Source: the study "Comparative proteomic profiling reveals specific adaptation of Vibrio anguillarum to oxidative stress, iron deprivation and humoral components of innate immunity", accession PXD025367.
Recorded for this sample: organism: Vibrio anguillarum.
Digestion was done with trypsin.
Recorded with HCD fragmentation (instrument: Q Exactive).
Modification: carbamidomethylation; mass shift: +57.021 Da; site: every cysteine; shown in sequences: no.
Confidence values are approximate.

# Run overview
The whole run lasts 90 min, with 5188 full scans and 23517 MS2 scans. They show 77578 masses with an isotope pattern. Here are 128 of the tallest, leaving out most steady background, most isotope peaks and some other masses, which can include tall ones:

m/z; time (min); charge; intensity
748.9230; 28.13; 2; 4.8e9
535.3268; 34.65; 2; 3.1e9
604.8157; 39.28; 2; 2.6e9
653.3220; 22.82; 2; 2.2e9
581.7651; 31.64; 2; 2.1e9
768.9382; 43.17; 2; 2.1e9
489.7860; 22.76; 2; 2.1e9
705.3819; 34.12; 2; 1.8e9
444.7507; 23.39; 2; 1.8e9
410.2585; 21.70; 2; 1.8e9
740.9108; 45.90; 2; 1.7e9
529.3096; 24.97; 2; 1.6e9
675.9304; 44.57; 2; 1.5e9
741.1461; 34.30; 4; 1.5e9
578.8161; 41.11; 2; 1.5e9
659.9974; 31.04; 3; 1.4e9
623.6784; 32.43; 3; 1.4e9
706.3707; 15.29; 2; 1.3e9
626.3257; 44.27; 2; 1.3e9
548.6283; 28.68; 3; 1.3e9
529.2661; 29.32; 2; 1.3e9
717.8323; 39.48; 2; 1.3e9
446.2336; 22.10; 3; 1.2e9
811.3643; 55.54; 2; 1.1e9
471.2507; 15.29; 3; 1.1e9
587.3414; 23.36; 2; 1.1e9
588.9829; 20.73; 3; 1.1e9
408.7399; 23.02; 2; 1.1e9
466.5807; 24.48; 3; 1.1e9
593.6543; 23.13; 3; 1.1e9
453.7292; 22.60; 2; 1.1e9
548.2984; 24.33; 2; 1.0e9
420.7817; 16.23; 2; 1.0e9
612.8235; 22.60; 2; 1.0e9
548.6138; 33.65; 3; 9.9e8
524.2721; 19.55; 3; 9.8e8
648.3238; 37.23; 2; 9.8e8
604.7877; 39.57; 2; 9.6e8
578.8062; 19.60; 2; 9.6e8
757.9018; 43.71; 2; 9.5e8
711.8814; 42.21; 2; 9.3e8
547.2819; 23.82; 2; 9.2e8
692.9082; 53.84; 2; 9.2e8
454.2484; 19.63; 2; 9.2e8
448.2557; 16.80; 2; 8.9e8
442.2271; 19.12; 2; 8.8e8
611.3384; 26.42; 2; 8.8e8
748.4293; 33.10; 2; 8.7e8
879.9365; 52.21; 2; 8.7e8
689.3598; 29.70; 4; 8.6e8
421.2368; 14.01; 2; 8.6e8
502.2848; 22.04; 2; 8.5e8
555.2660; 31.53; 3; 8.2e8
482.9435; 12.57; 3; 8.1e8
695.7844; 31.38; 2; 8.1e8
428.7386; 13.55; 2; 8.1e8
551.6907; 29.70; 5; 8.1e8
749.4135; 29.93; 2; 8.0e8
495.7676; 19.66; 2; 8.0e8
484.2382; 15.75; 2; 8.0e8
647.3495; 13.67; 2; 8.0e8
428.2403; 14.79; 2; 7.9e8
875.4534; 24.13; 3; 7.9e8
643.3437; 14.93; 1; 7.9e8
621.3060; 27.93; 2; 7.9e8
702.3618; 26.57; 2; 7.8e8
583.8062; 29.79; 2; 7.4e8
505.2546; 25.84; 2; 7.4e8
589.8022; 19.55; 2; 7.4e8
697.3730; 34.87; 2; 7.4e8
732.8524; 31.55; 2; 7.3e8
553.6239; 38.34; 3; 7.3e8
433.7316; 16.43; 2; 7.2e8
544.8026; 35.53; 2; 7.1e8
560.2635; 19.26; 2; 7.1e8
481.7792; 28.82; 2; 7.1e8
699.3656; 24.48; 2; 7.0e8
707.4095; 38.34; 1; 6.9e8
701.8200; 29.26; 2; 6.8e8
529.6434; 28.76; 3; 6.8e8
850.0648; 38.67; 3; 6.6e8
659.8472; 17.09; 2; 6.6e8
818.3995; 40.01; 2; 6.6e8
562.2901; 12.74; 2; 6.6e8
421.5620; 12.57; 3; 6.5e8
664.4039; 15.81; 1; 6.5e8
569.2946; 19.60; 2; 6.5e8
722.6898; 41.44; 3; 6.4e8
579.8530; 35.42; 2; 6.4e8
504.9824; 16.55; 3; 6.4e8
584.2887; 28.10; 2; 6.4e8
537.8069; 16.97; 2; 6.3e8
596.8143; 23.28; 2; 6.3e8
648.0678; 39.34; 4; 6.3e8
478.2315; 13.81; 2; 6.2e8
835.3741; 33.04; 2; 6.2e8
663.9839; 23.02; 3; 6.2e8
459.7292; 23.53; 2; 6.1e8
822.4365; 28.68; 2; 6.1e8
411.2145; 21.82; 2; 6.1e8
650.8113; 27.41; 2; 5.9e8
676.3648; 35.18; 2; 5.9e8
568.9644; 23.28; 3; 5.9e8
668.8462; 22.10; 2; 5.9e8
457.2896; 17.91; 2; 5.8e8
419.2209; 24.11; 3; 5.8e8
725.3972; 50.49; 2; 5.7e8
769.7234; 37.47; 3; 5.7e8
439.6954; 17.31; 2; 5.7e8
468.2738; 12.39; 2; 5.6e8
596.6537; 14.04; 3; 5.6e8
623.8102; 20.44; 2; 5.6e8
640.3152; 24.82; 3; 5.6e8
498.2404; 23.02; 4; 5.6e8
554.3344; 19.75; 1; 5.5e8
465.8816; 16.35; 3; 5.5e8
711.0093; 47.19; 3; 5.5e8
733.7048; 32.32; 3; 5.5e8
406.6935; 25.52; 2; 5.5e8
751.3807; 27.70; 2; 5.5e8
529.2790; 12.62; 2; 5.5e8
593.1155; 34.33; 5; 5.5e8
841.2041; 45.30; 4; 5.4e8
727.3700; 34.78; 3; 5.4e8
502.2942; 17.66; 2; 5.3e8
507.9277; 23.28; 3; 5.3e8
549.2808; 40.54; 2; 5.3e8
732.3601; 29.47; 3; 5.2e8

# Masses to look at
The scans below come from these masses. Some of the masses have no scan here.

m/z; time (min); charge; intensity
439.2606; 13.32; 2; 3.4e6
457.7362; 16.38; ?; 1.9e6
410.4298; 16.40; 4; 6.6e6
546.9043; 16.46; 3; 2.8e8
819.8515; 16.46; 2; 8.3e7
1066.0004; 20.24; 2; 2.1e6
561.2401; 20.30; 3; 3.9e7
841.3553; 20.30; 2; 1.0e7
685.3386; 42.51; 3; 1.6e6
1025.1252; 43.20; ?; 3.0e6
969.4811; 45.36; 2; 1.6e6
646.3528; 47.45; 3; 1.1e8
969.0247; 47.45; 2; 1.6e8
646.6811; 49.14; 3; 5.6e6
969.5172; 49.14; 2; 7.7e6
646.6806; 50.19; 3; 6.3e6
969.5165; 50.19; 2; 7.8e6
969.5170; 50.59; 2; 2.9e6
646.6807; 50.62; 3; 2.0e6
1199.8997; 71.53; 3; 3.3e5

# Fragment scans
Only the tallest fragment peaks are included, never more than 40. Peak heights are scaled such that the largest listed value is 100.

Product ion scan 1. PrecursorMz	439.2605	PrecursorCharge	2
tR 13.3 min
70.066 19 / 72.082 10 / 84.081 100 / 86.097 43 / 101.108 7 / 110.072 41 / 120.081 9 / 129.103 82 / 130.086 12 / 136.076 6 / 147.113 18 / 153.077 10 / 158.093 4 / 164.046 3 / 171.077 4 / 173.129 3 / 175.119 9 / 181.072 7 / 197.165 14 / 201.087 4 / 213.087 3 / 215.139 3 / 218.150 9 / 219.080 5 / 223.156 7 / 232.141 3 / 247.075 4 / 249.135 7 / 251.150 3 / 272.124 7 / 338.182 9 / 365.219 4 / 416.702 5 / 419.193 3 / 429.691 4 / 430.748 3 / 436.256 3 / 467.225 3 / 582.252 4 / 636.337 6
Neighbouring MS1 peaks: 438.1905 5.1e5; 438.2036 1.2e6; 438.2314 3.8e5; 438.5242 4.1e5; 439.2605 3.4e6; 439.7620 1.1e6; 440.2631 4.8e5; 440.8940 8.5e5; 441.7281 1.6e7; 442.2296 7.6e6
Identified fragments: y1 +K 147.113; y2 +A 218.150; y3 +F 365.219; y4 +A 436.256; y6 +AE 636.337; y1-H2O 129.103; y1-NH3 130.086; a1 101.108; prec-NH3 2+ 430.748; internal AEA 272.124; internal AEAF 419.193; immonium K-NH3 84.081; immonium L/I 86.097; immonium F 120.081
Sequence: KIAEAFAK (firm)

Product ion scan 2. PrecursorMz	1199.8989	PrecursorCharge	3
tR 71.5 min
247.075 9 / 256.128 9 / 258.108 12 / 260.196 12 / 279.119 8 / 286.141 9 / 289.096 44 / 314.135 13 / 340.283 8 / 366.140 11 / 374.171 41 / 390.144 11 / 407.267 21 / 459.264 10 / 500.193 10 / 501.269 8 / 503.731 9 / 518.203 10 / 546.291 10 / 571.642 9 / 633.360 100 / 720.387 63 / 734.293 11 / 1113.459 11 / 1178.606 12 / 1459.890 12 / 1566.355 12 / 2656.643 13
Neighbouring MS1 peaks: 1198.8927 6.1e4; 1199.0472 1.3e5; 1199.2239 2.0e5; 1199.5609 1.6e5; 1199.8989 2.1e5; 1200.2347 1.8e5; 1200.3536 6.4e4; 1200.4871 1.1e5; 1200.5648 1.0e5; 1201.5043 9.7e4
Identified fragments: y2 +IK 260.196; y3 +F 407.267; y5 +PE 633.360; y6 +S 720.387; y10 1178.606; b2 +CQ 289.096; b3 +T 390.144; b4 +Q 518.203; b4-H2O 500.193; b6-H2O 734.293; internal MD 247.075; internal PSA 256.128; internal ADA 258.108; internal VAD 286.141; internal SPE 314.135; internal PEF 374.171
Sequence: CQTQYAFDSPSAVADAM[+15.9949]GGSLSGVMDVLSPEFIK via the M+3 peak (tentative); else CQTQYAFDSPSAVADAMGGSLSGVM[+15.9949]DVLSPEFIK via the M+3 peak (speculative)
Positional isomers that this scan does not fully resolve.

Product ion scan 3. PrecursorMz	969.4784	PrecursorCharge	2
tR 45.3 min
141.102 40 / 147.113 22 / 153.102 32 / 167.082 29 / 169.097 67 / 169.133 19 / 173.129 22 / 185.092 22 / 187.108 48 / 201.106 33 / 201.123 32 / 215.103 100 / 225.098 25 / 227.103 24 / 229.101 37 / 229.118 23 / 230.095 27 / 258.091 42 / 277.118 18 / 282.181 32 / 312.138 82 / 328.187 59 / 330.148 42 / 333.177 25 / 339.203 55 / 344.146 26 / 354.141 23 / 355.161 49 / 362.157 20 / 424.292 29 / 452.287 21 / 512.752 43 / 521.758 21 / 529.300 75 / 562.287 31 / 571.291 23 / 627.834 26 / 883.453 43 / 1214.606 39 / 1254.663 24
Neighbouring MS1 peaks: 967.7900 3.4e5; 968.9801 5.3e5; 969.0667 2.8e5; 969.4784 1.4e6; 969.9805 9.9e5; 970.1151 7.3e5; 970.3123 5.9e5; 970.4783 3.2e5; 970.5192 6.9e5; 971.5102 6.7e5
Identified fragments: none
Sequence: none found

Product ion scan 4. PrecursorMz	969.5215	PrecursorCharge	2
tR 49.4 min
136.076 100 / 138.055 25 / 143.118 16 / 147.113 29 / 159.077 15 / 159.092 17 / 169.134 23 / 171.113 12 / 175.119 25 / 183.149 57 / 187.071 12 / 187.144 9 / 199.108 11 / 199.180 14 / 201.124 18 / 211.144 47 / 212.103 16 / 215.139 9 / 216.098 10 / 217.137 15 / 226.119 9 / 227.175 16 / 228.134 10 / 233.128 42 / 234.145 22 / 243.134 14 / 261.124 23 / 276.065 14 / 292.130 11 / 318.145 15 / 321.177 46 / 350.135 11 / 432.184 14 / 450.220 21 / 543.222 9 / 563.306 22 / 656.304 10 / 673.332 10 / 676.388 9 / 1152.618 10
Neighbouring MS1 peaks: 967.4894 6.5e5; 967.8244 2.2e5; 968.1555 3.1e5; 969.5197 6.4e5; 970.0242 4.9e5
Identified fragments: y1 +K 147.113; y2 +S 234.145; y3 +S 321.177; y4 +E 450.220; y5 +L 563.306; y6 +I 676.388; y10 1152.618; b2 +LP 211.144; b6 673.332; b6-NH3 656.304; a2 183.149; internal IL-CO 199.180; internal Q[+0.9840]I-CO 215.139; internal IL 227.175; internal PY-CO 233.128; internal Q[+0.9840]I 243.134; internal PY 261.124; internal PYG 318.145; internal PYGN 432.184; immonium Y 136.076
Sequence: LPYGNQLALYQ[+0.9840]ILESSK (fair); else LPYGNQLALYQILESSK via the M+1 peak (speculative)
Either deamidation, or the instrument picked a heavier isotope.

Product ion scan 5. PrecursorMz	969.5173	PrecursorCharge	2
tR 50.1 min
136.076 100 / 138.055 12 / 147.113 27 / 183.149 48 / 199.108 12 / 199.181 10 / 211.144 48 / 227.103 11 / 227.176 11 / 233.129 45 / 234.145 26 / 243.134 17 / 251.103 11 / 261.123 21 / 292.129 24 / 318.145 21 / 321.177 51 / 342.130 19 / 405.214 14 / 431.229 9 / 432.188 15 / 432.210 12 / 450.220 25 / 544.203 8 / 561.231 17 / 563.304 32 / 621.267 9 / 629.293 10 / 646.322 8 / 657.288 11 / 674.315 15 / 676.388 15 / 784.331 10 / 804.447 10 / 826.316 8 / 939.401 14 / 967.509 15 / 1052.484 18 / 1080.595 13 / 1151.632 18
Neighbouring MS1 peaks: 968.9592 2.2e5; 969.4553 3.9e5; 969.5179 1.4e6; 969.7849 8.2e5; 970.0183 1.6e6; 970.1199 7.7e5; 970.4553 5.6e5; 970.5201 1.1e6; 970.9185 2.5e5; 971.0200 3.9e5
Identified fragments: y1 +K 147.113; y2 +S 234.145; y3 +S 321.177; y4 +E 450.220; y5 +L 563.304; y6 +I 676.388; y7 +Q 804.447; y8 +Y 967.509; y9 +L 1080.595; y10 +A 1151.632; b2 +LP 211.144; b4 +YG 431.229; b6 +NQ[+0.9840] 674.315; y4-H2O 432.210; b6-NH3 657.288; a2 183.149; a6 646.322; internal IL-CO 199.181; internal IL 227.176; internal PY-CO 233.129; internal Q[+0.9840]L 243.134; internal PY 261.123; internal YQ 292.129; internal PYG 318.145; internal LYQ 405.214; internal PYGN 432.188; internal PYGNQ[+0.9840] 561.231; immonium Y 136.076
Sequence: LPYGNQ[+0.9840]LALYQILESSK (fair); else LPYGN[+0.9840]QLALYQILESSK (speculative)
Positional isomers that this scan does not fully resolve.

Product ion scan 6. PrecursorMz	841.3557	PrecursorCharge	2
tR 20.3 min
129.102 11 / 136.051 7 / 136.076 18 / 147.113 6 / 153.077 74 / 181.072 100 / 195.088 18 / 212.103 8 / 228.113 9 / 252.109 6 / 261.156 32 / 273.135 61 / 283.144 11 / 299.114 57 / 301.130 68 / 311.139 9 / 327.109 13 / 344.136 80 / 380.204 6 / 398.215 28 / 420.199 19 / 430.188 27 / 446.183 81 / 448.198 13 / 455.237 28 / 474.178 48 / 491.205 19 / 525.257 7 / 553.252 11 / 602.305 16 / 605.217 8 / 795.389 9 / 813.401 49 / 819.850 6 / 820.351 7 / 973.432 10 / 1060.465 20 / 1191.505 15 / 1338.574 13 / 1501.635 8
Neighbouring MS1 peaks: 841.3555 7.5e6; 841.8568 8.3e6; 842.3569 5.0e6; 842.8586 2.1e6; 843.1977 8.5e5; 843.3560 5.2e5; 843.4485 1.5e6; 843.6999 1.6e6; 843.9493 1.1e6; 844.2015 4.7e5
Identified fragments: y1 +K 147.113; y3 +GG 261.156; y4 +H 398.215; y5 +G 455.237; y6 +F 602.305; y8 +PN 813.401; y9 +C 973.432; y10 +S 1060.465; y11 +M 1191.505; y12 +F 1338.574; y13 +Y 1501.635; b1 +[+43.0058]-H 181.072; b2 +Y 344.136; b3 +F 491.205; y1-H2O 129.102; y4-H2O 380.204; a1 153.077; internal GH 195.088; internal PN 212.103; internal GHG 252.109; internal YF-CO 283.144; internal YF 311.139; internal PNFGH 553.252; immonium Y 136.076
Sequence: [+43.0058]-HYFMSCPNFGHGGK (good)

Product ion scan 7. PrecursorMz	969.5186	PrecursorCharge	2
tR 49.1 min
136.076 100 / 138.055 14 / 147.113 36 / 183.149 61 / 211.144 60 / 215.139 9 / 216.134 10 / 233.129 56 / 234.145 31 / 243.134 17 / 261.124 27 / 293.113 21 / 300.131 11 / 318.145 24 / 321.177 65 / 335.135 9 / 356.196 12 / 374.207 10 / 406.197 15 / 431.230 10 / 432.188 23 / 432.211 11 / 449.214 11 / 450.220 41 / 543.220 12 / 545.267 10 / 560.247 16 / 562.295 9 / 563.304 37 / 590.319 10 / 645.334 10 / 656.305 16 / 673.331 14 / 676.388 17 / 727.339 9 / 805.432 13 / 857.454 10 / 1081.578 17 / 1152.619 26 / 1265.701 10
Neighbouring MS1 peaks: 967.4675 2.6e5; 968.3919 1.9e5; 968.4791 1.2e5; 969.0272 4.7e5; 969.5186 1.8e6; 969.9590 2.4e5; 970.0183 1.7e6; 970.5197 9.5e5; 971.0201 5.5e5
Identified fragments: y1 +K 147.113; y2 +S 234.145; y3 +S 321.177; y4 +E 450.220; y5 +L 563.304; y6 +I 676.388; y7 +Q[+0.9840] 805.432; y9 +LY 1081.578; y10 +A 1152.619; y11 +L 1265.701; b2 +LP 211.144; b3 +Y 374.207; b4 +G 431.230; b5 +N 545.267; b6 +Q 673.331; b8 +LA 857.454; y2-H2O 216.134; y4-H2O 432.211; b3-H2O 356.196; b6-NH3 656.305; a2 183.149; a6 645.334; internal Q[+0.9840]I-CO 215.139; internal PY-CO 233.129; internal Q[+0.9840]I 243.134; internal PY 261.124; internal YQ[+0.9840] 293.113; internal GNQ 300.131; internal PYG 318.145; internal YGN 335.135; internal LYQ[+0.9840] 406.197; internal PYGN 432.188; internal PYGNQ 560.247; immonium Y 136.076
Sequence: LPYGNQLALYQ[+0.9840]ILESSK (firm)

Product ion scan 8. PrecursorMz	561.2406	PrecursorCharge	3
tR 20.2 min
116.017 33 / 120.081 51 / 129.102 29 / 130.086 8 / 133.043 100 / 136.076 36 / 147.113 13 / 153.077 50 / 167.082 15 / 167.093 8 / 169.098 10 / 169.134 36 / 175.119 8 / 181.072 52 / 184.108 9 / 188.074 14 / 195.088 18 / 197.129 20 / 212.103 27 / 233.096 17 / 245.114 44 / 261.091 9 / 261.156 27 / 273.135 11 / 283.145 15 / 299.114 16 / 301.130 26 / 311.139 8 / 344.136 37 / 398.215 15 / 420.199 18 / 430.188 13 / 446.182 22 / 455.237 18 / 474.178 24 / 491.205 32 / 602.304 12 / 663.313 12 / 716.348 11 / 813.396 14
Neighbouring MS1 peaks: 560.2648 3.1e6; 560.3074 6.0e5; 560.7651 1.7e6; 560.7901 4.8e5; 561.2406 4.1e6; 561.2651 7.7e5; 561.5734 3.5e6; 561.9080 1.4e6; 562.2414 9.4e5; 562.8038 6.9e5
The same neutral mass as scan 6, in a different charge state and at about the same time. Recurring here: scan 6's b2, b3, y1, y3, y4, y5, y6 and y8.
Identified fragments: y1 +K 147.113; y3 +GG 261.156; y4 +H 398.215; y5 +G 455.237; y6 +F 602.304; y7 +N 716.348; y8 +P 813.396; b1 +[+43.0058]-H 181.072; b2 +Y 344.136; b3 +F 491.205; y1-H2O 129.102; y1-NH3 130.086; a1 153.077; internal GH-CO 167.093; internal PN-CO 184.108; internal GH 195.088; internal PN 212.103; internal YF-CO 283.145; internal YF 311.139; immonium F 120.081; immonium C(cam) 133.043; immonium Y 136.076
Sequence: [+43.0058]-HYFMSCPNFGHGGK (good)

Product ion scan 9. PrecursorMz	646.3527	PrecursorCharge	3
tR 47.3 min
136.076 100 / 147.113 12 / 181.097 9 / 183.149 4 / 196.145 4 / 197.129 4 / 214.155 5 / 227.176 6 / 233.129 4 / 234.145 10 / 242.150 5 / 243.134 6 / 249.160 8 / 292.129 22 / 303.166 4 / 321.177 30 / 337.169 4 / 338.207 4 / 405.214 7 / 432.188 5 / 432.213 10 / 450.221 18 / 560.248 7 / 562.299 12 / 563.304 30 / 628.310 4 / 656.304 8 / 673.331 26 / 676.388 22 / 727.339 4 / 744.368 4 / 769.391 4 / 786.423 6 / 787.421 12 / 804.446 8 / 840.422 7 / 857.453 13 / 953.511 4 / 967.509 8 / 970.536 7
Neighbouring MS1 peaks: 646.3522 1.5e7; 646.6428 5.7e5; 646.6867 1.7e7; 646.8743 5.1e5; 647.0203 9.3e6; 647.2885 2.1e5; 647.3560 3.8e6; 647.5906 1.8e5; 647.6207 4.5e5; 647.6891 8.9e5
Compared with scan 7, this peptide measures about 0.99 Da lighter. Shared peaks include that scan's b6, b8, y1, y2, y3, y4, y5 and y6. Shifted by that mass: that scan's y7 to 804.446.
Identified fragments: y1 +K 147.113; y2 +S 234.145; y3 +S 321.177; y4 +E 450.221; y5 +L 563.304; y6 +I 676.388; y7 +Q 804.446; y8 +Y 967.509; b6 673.331; b8 +LA 857.453; b9 +L 970.536; y3-H2O 303.166; y4-H2O 432.213; y7-NH3 787.421; b6-NH3 656.304; b7-NH3 769.391; b8-NH3 840.422; b9-NH3 953.511; a2 183.149; internal QL-CO 214.155; internal IL 227.176; internal QL 242.150; internal LE 243.134; internal YQ 292.129; internal LYQ 405.214; internal PYGN 432.188; internal PYGNQ 560.248; immonium Y 136.076
Sequence: LPYGNQLALYQILESSK (firm)

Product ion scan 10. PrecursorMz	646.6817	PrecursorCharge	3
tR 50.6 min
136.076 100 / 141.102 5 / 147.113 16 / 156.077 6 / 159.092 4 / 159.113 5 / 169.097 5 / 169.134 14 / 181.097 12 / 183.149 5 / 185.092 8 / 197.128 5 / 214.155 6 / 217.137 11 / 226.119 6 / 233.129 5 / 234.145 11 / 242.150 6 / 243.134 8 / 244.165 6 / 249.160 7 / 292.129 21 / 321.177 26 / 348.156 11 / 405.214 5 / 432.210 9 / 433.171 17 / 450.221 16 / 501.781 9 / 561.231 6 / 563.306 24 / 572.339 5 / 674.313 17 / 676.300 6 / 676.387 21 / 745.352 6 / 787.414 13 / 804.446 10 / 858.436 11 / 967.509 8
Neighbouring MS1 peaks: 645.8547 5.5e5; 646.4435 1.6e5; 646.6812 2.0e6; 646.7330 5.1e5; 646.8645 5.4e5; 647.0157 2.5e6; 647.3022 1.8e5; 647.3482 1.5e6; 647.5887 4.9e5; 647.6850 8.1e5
Same neutral mass as scan 7, in a different charge state, but 2 min later. A modification may sit on another residue here, which would move the fragments between the two sites. The peaks in common include that scan's y1, y2, y3, y4, y5 and y6.
Identified fragments: y1 +K 147.113; y2 +S 234.145; y3 +S 321.177; y4 +E 450.221; y5 +L 563.306; y6 +I 676.387; y7 +Q 804.446; y8 +Y 967.509; b6 674.313; b8 +LA 858.436; y4-H2O 432.210; a2 183.149; internal QI-CO 214.155; internal QI 242.150; internal Q[+0.9840]L 243.134; internal YQ 292.129; internal LYQ 405.214; internal PYGNQ[+0.9840] 561.231; immonium Y 136.076
Sequence: LPYGNQ[+0.9840]LALYQILESSK (tentative); else LPYGN[+0.9840]QLALYQILESSK (speculative)
Positional isomers that this scan does not fully resolve.

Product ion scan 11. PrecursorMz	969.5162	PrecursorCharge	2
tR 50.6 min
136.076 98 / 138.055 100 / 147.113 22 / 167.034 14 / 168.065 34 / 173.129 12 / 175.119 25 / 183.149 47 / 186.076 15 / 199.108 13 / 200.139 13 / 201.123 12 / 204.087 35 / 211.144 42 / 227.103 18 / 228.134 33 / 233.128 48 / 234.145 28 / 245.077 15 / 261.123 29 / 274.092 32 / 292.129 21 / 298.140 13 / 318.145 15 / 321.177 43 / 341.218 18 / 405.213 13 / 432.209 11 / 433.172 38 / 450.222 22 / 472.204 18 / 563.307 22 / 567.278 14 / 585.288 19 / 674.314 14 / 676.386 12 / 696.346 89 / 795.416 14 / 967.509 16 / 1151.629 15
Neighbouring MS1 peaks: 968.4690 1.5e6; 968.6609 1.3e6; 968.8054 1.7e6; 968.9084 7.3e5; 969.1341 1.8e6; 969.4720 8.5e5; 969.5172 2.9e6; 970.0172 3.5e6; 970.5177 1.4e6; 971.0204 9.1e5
Same precursor as scan 7, but 2 min later. A modification may sit on another residue here, which would move the fragments between the two sites. Recurring here: scan 7's b2, y1, y2, y3, y4, y5 and y6.
Identified fragments: y1 +K 147.113; y2 +S 234.145; y3 +S 321.177; y4 +E 450.222; y5 +L 563.307; y6 +I 676.386; y8 +YQ 967.509; y10 +AL 1151.629; b2 +LP 211.144; b6 674.314; y4-H2O 432.209; a2 183.149; internal PYG 318.145; internal LYQ 405.213; immonium Y 136.076
Sequence: LPYGNQ[+0.9840]LALYQILESSK (tentative); else LPYGN[+0.9840]QLALYQILESSK (tentative)
Positional isomers that this scan does not fully resolve.

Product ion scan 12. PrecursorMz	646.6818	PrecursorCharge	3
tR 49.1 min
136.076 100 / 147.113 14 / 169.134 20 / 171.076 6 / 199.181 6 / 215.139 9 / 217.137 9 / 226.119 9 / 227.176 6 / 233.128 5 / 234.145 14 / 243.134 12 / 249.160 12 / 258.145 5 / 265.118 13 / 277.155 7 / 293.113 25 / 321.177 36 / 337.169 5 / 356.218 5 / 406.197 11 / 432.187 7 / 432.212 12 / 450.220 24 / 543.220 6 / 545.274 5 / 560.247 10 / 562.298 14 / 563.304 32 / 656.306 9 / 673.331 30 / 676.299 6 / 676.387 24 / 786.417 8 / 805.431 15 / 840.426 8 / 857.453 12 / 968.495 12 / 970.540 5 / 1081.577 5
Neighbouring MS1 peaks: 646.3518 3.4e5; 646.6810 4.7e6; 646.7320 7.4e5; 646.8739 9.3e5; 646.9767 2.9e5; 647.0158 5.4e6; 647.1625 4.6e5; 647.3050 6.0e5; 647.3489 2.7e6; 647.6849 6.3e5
Same neutral mass as scan 7, at another charge and at about the same time. Shared peaks include that scan's y1, y2, y3, y4, y5, y6, y7 and y9.
Identified fragments: y1 +K 147.113; y2 +S 234.145; y3 +S 321.177; y4 +E 450.220; y5 +L 563.304; y6 +I 676.387; y7 +Q[+0.9840] 805.431; y8 +Y 968.495; y9 +L 1081.577; b5 545.274; b6 +Q 673.331; b7 +L 786.417; b8 +A 857.453; b9 +L 970.540; y4-H2O 432.212; b6-NH3 656.306; b8-NH3 840.426; internal IL-CO 199.181; internal Q[+0.9840]I-CO 215.139; internal IL 227.176; internal Q[+0.9840]I 243.134; internal LY-CO 249.160; internal YQ[+0.9840]-CO 265.118; internal LY 277.155; internal YQ[+0.9840] 293.113; internal Q[+0.9840]IL 356.218; internal LYQ[+0.9840] 406.197; internal PYGN 432.187; internal PYGNQ 560.247; immonium Y 136.076
Sequence: LPYGNQLALYQ[+0.9840]ILESSK (firm)

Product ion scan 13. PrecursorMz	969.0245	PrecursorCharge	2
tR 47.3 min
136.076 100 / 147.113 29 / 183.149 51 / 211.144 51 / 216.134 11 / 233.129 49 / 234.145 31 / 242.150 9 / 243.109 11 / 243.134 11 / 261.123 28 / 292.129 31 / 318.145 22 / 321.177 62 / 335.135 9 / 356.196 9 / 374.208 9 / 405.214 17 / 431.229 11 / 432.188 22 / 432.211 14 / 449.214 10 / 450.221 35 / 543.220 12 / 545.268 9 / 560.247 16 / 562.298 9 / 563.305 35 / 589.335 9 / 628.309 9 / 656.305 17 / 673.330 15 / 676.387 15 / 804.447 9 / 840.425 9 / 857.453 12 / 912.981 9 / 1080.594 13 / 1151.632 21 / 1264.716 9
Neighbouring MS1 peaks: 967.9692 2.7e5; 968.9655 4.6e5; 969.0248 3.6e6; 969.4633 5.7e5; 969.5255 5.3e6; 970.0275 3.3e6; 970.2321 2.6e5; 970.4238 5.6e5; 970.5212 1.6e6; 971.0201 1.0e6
Same neutral mass as scan 9, in a different charge state and at about the same time. Recurring here: that scan's b8, y1, y2, y3, y4, y5, y6 and y7.
Identified fragments: y1 +K 147.113; y2 +S 234.145; y3 +S 321.177; y4 +E 450.221; y5 +L 563.305; y6 +I 676.387; y7 +Q 804.447; y9 +LY 1080.594; y10 +A 1151.632; y11 +L 1264.716; b2 +LP 211.144; b3 +Y 374.208; b4 +G 431.229; b5 +N 545.268; b6 +Q 673.330; b8 +LA 857.453; y2-H2O 216.134; y4-H2O 432.211; b3-H2O 356.196; b6-NH3 656.305; b8-NH3 840.425; a2 183.149; internal PY-CO 233.129; internal QL 242.150; internal NQ 243.109; internal LE 243.134; internal PY 261.123; internal YQ 292.129; internal PYG 318.145; internal YGN 335.135; internal LYQ 405.214; internal PYGN 432.188; internal PYGNQ 560.247; immonium Y 136.076
Sequence: LPYGNQLALYQILESSK (firm)

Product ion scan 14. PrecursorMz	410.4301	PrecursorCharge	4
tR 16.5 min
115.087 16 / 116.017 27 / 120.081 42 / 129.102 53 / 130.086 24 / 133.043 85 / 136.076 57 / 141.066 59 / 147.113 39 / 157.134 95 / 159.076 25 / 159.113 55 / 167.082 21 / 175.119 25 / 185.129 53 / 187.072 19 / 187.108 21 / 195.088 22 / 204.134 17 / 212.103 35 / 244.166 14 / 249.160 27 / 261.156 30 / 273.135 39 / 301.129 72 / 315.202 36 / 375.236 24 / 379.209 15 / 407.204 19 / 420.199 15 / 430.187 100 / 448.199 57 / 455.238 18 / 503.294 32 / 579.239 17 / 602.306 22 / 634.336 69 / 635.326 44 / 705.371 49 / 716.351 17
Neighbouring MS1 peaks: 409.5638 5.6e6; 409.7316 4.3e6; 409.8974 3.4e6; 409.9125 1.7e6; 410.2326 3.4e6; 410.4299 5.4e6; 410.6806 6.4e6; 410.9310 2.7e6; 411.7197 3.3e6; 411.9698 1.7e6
Relative to scan 6, the neutral mass is about 43.01 Da lighter. The peaks in common include that scan's y1, y3, y5 and y6. Moved by the same mass: that scan's b2 to 301.129, b3 to 448.199.
Identified fragments: y1 +K 147.113; y2 +G 204.134; y3 +G 261.156; y5 +GH 455.238; y6 +F 602.306; y7 +N 716.351; y8 2+ +P 407.204; b2 +HY 301.129; b3 +F 448.199; b4 +M 579.239; y1-H2O 129.102; y1-NH3 130.086; y2-NH3 187.108; b3-H2O 430.187; a2 273.135; a3 420.199; internal GH 195.088; internal PN 212.103; immonium F 120.081; immonium C(cam) 133.043; immonium Y 136.076
Sequence: HYFMSCPNFGHGGK (firm)

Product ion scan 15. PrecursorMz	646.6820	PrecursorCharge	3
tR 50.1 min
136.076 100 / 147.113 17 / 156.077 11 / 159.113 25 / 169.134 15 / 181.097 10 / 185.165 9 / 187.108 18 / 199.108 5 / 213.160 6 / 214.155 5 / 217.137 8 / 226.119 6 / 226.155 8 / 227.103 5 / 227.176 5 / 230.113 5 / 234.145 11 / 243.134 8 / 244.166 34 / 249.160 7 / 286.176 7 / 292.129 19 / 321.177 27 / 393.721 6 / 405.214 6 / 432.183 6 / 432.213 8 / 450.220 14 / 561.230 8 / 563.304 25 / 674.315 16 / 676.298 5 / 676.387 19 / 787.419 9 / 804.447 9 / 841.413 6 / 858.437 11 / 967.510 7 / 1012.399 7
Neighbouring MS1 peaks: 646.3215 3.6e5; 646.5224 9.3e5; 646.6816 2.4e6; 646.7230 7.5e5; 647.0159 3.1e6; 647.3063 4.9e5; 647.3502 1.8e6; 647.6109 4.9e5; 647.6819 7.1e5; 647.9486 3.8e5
Same precursor as scan 12. A modification may sit on another residue here, which would move the fragments between the two sites. The peaks in common include scan 12's y1, y2, y3, y4, y5 and y6.
Identified fragments: y1 +K 147.113; y2 +S 234.145; y3 +S 321.177; y4 +E 450.220; y5 +L 563.304; y6 +I 676.387; y7 +Q 804.447; y8 +Y 967.510; b6 674.315; b8 +LA 858.437; y4-H2O 432.213; y7-NH3 787.419; y7-H2O 2+ 393.721; b8-NH3 841.413; internal IL 227.176; internal Q[+0.9840]L 243.134; internal YQ 292.129; internal LYQ 405.214; internal PYGNQ[+0.9840] 561.230; immonium Y 136.076
Sequence: LPYGNQ[+0.9840]LALYQILESSK (tentative); else LPYGN[+0.9840]QLALYQILESSK (speculative)
Positional isomers that this scan does not fully resolve.

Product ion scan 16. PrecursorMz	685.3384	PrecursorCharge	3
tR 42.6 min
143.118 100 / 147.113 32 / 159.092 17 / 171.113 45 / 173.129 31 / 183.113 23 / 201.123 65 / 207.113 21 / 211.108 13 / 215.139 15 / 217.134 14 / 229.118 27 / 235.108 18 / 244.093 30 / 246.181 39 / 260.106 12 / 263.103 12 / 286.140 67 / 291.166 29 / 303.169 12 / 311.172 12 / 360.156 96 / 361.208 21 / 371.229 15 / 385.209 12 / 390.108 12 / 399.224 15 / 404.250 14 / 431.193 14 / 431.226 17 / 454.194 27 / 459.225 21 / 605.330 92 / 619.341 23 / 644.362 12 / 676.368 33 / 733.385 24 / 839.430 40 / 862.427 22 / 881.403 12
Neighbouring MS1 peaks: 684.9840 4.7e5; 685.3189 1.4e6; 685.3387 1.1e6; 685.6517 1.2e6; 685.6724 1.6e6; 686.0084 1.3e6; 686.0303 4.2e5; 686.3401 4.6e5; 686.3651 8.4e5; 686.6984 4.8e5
Identified fragments: y1 +K 147.113; y2 +V 246.181; y3 +D 361.208; y5 +PF 605.330; y5 2+ 303.169; y6 +A 676.368; y7 +Y 839.430; b2 +GI 171.113; b3 +D 286.140; b4 +I 399.224; a2 143.118; a4 371.229; internal TV-CO 173.129; internal TV-H2O 183.113; internal TV 201.123; internal YA-CO 207.113; internal ID 229.118; internal YA 235.108; internal DGA 244.093; internal VC 260.106; internal FD 263.103; internal PFD 360.156; internal CND 390.108; internal APFD 431.193; internal VYAP 431.226; internal PFDV 459.225
Sequence: GIDIVCNDGATVYAPFDVK (firm)

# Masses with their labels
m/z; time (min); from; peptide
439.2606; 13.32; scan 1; KIAEAFAK
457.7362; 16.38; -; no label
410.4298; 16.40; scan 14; HYFMSCPNFGHGGK
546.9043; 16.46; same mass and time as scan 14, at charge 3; HYFMSCPNFGHGGK
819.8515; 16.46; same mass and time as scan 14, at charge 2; HYFMSCPNFGHGGK
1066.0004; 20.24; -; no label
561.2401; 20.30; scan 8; [+43.0058]-HYFMSCPNFGHGGK
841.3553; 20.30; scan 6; [+43.0058]-HYFMSCPNFGHGGK
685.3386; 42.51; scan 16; GIDIVCNDGATVYAPFDVK
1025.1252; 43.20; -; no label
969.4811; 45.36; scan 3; no label
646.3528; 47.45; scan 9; LPYGNQLALYQILESSK
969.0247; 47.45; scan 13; LPYGNQLALYQILESSK
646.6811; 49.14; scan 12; LPYGNQLALYQ[+0.9840]ILESSK
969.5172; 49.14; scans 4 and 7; LPYGNQLALYQ[+0.9840]ILESSK
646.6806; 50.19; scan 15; LPYGNQ[+0.9840]LALYQILESSK (site uncertain)
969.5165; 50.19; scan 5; LPYGNQ[+0.9840]LALYQILESSK (site uncertain)
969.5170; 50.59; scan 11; LPYGNQ[+0.9840]LALYQILESSK (site uncertain)
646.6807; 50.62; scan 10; LPYGNQ[+0.9840]LALYQILESSK (site uncertain)
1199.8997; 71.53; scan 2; CQTQYAFDSPSAVADAM[+15.9949]GGSLSGVMDVLSPEFIK via the M+3 peak (only a guess)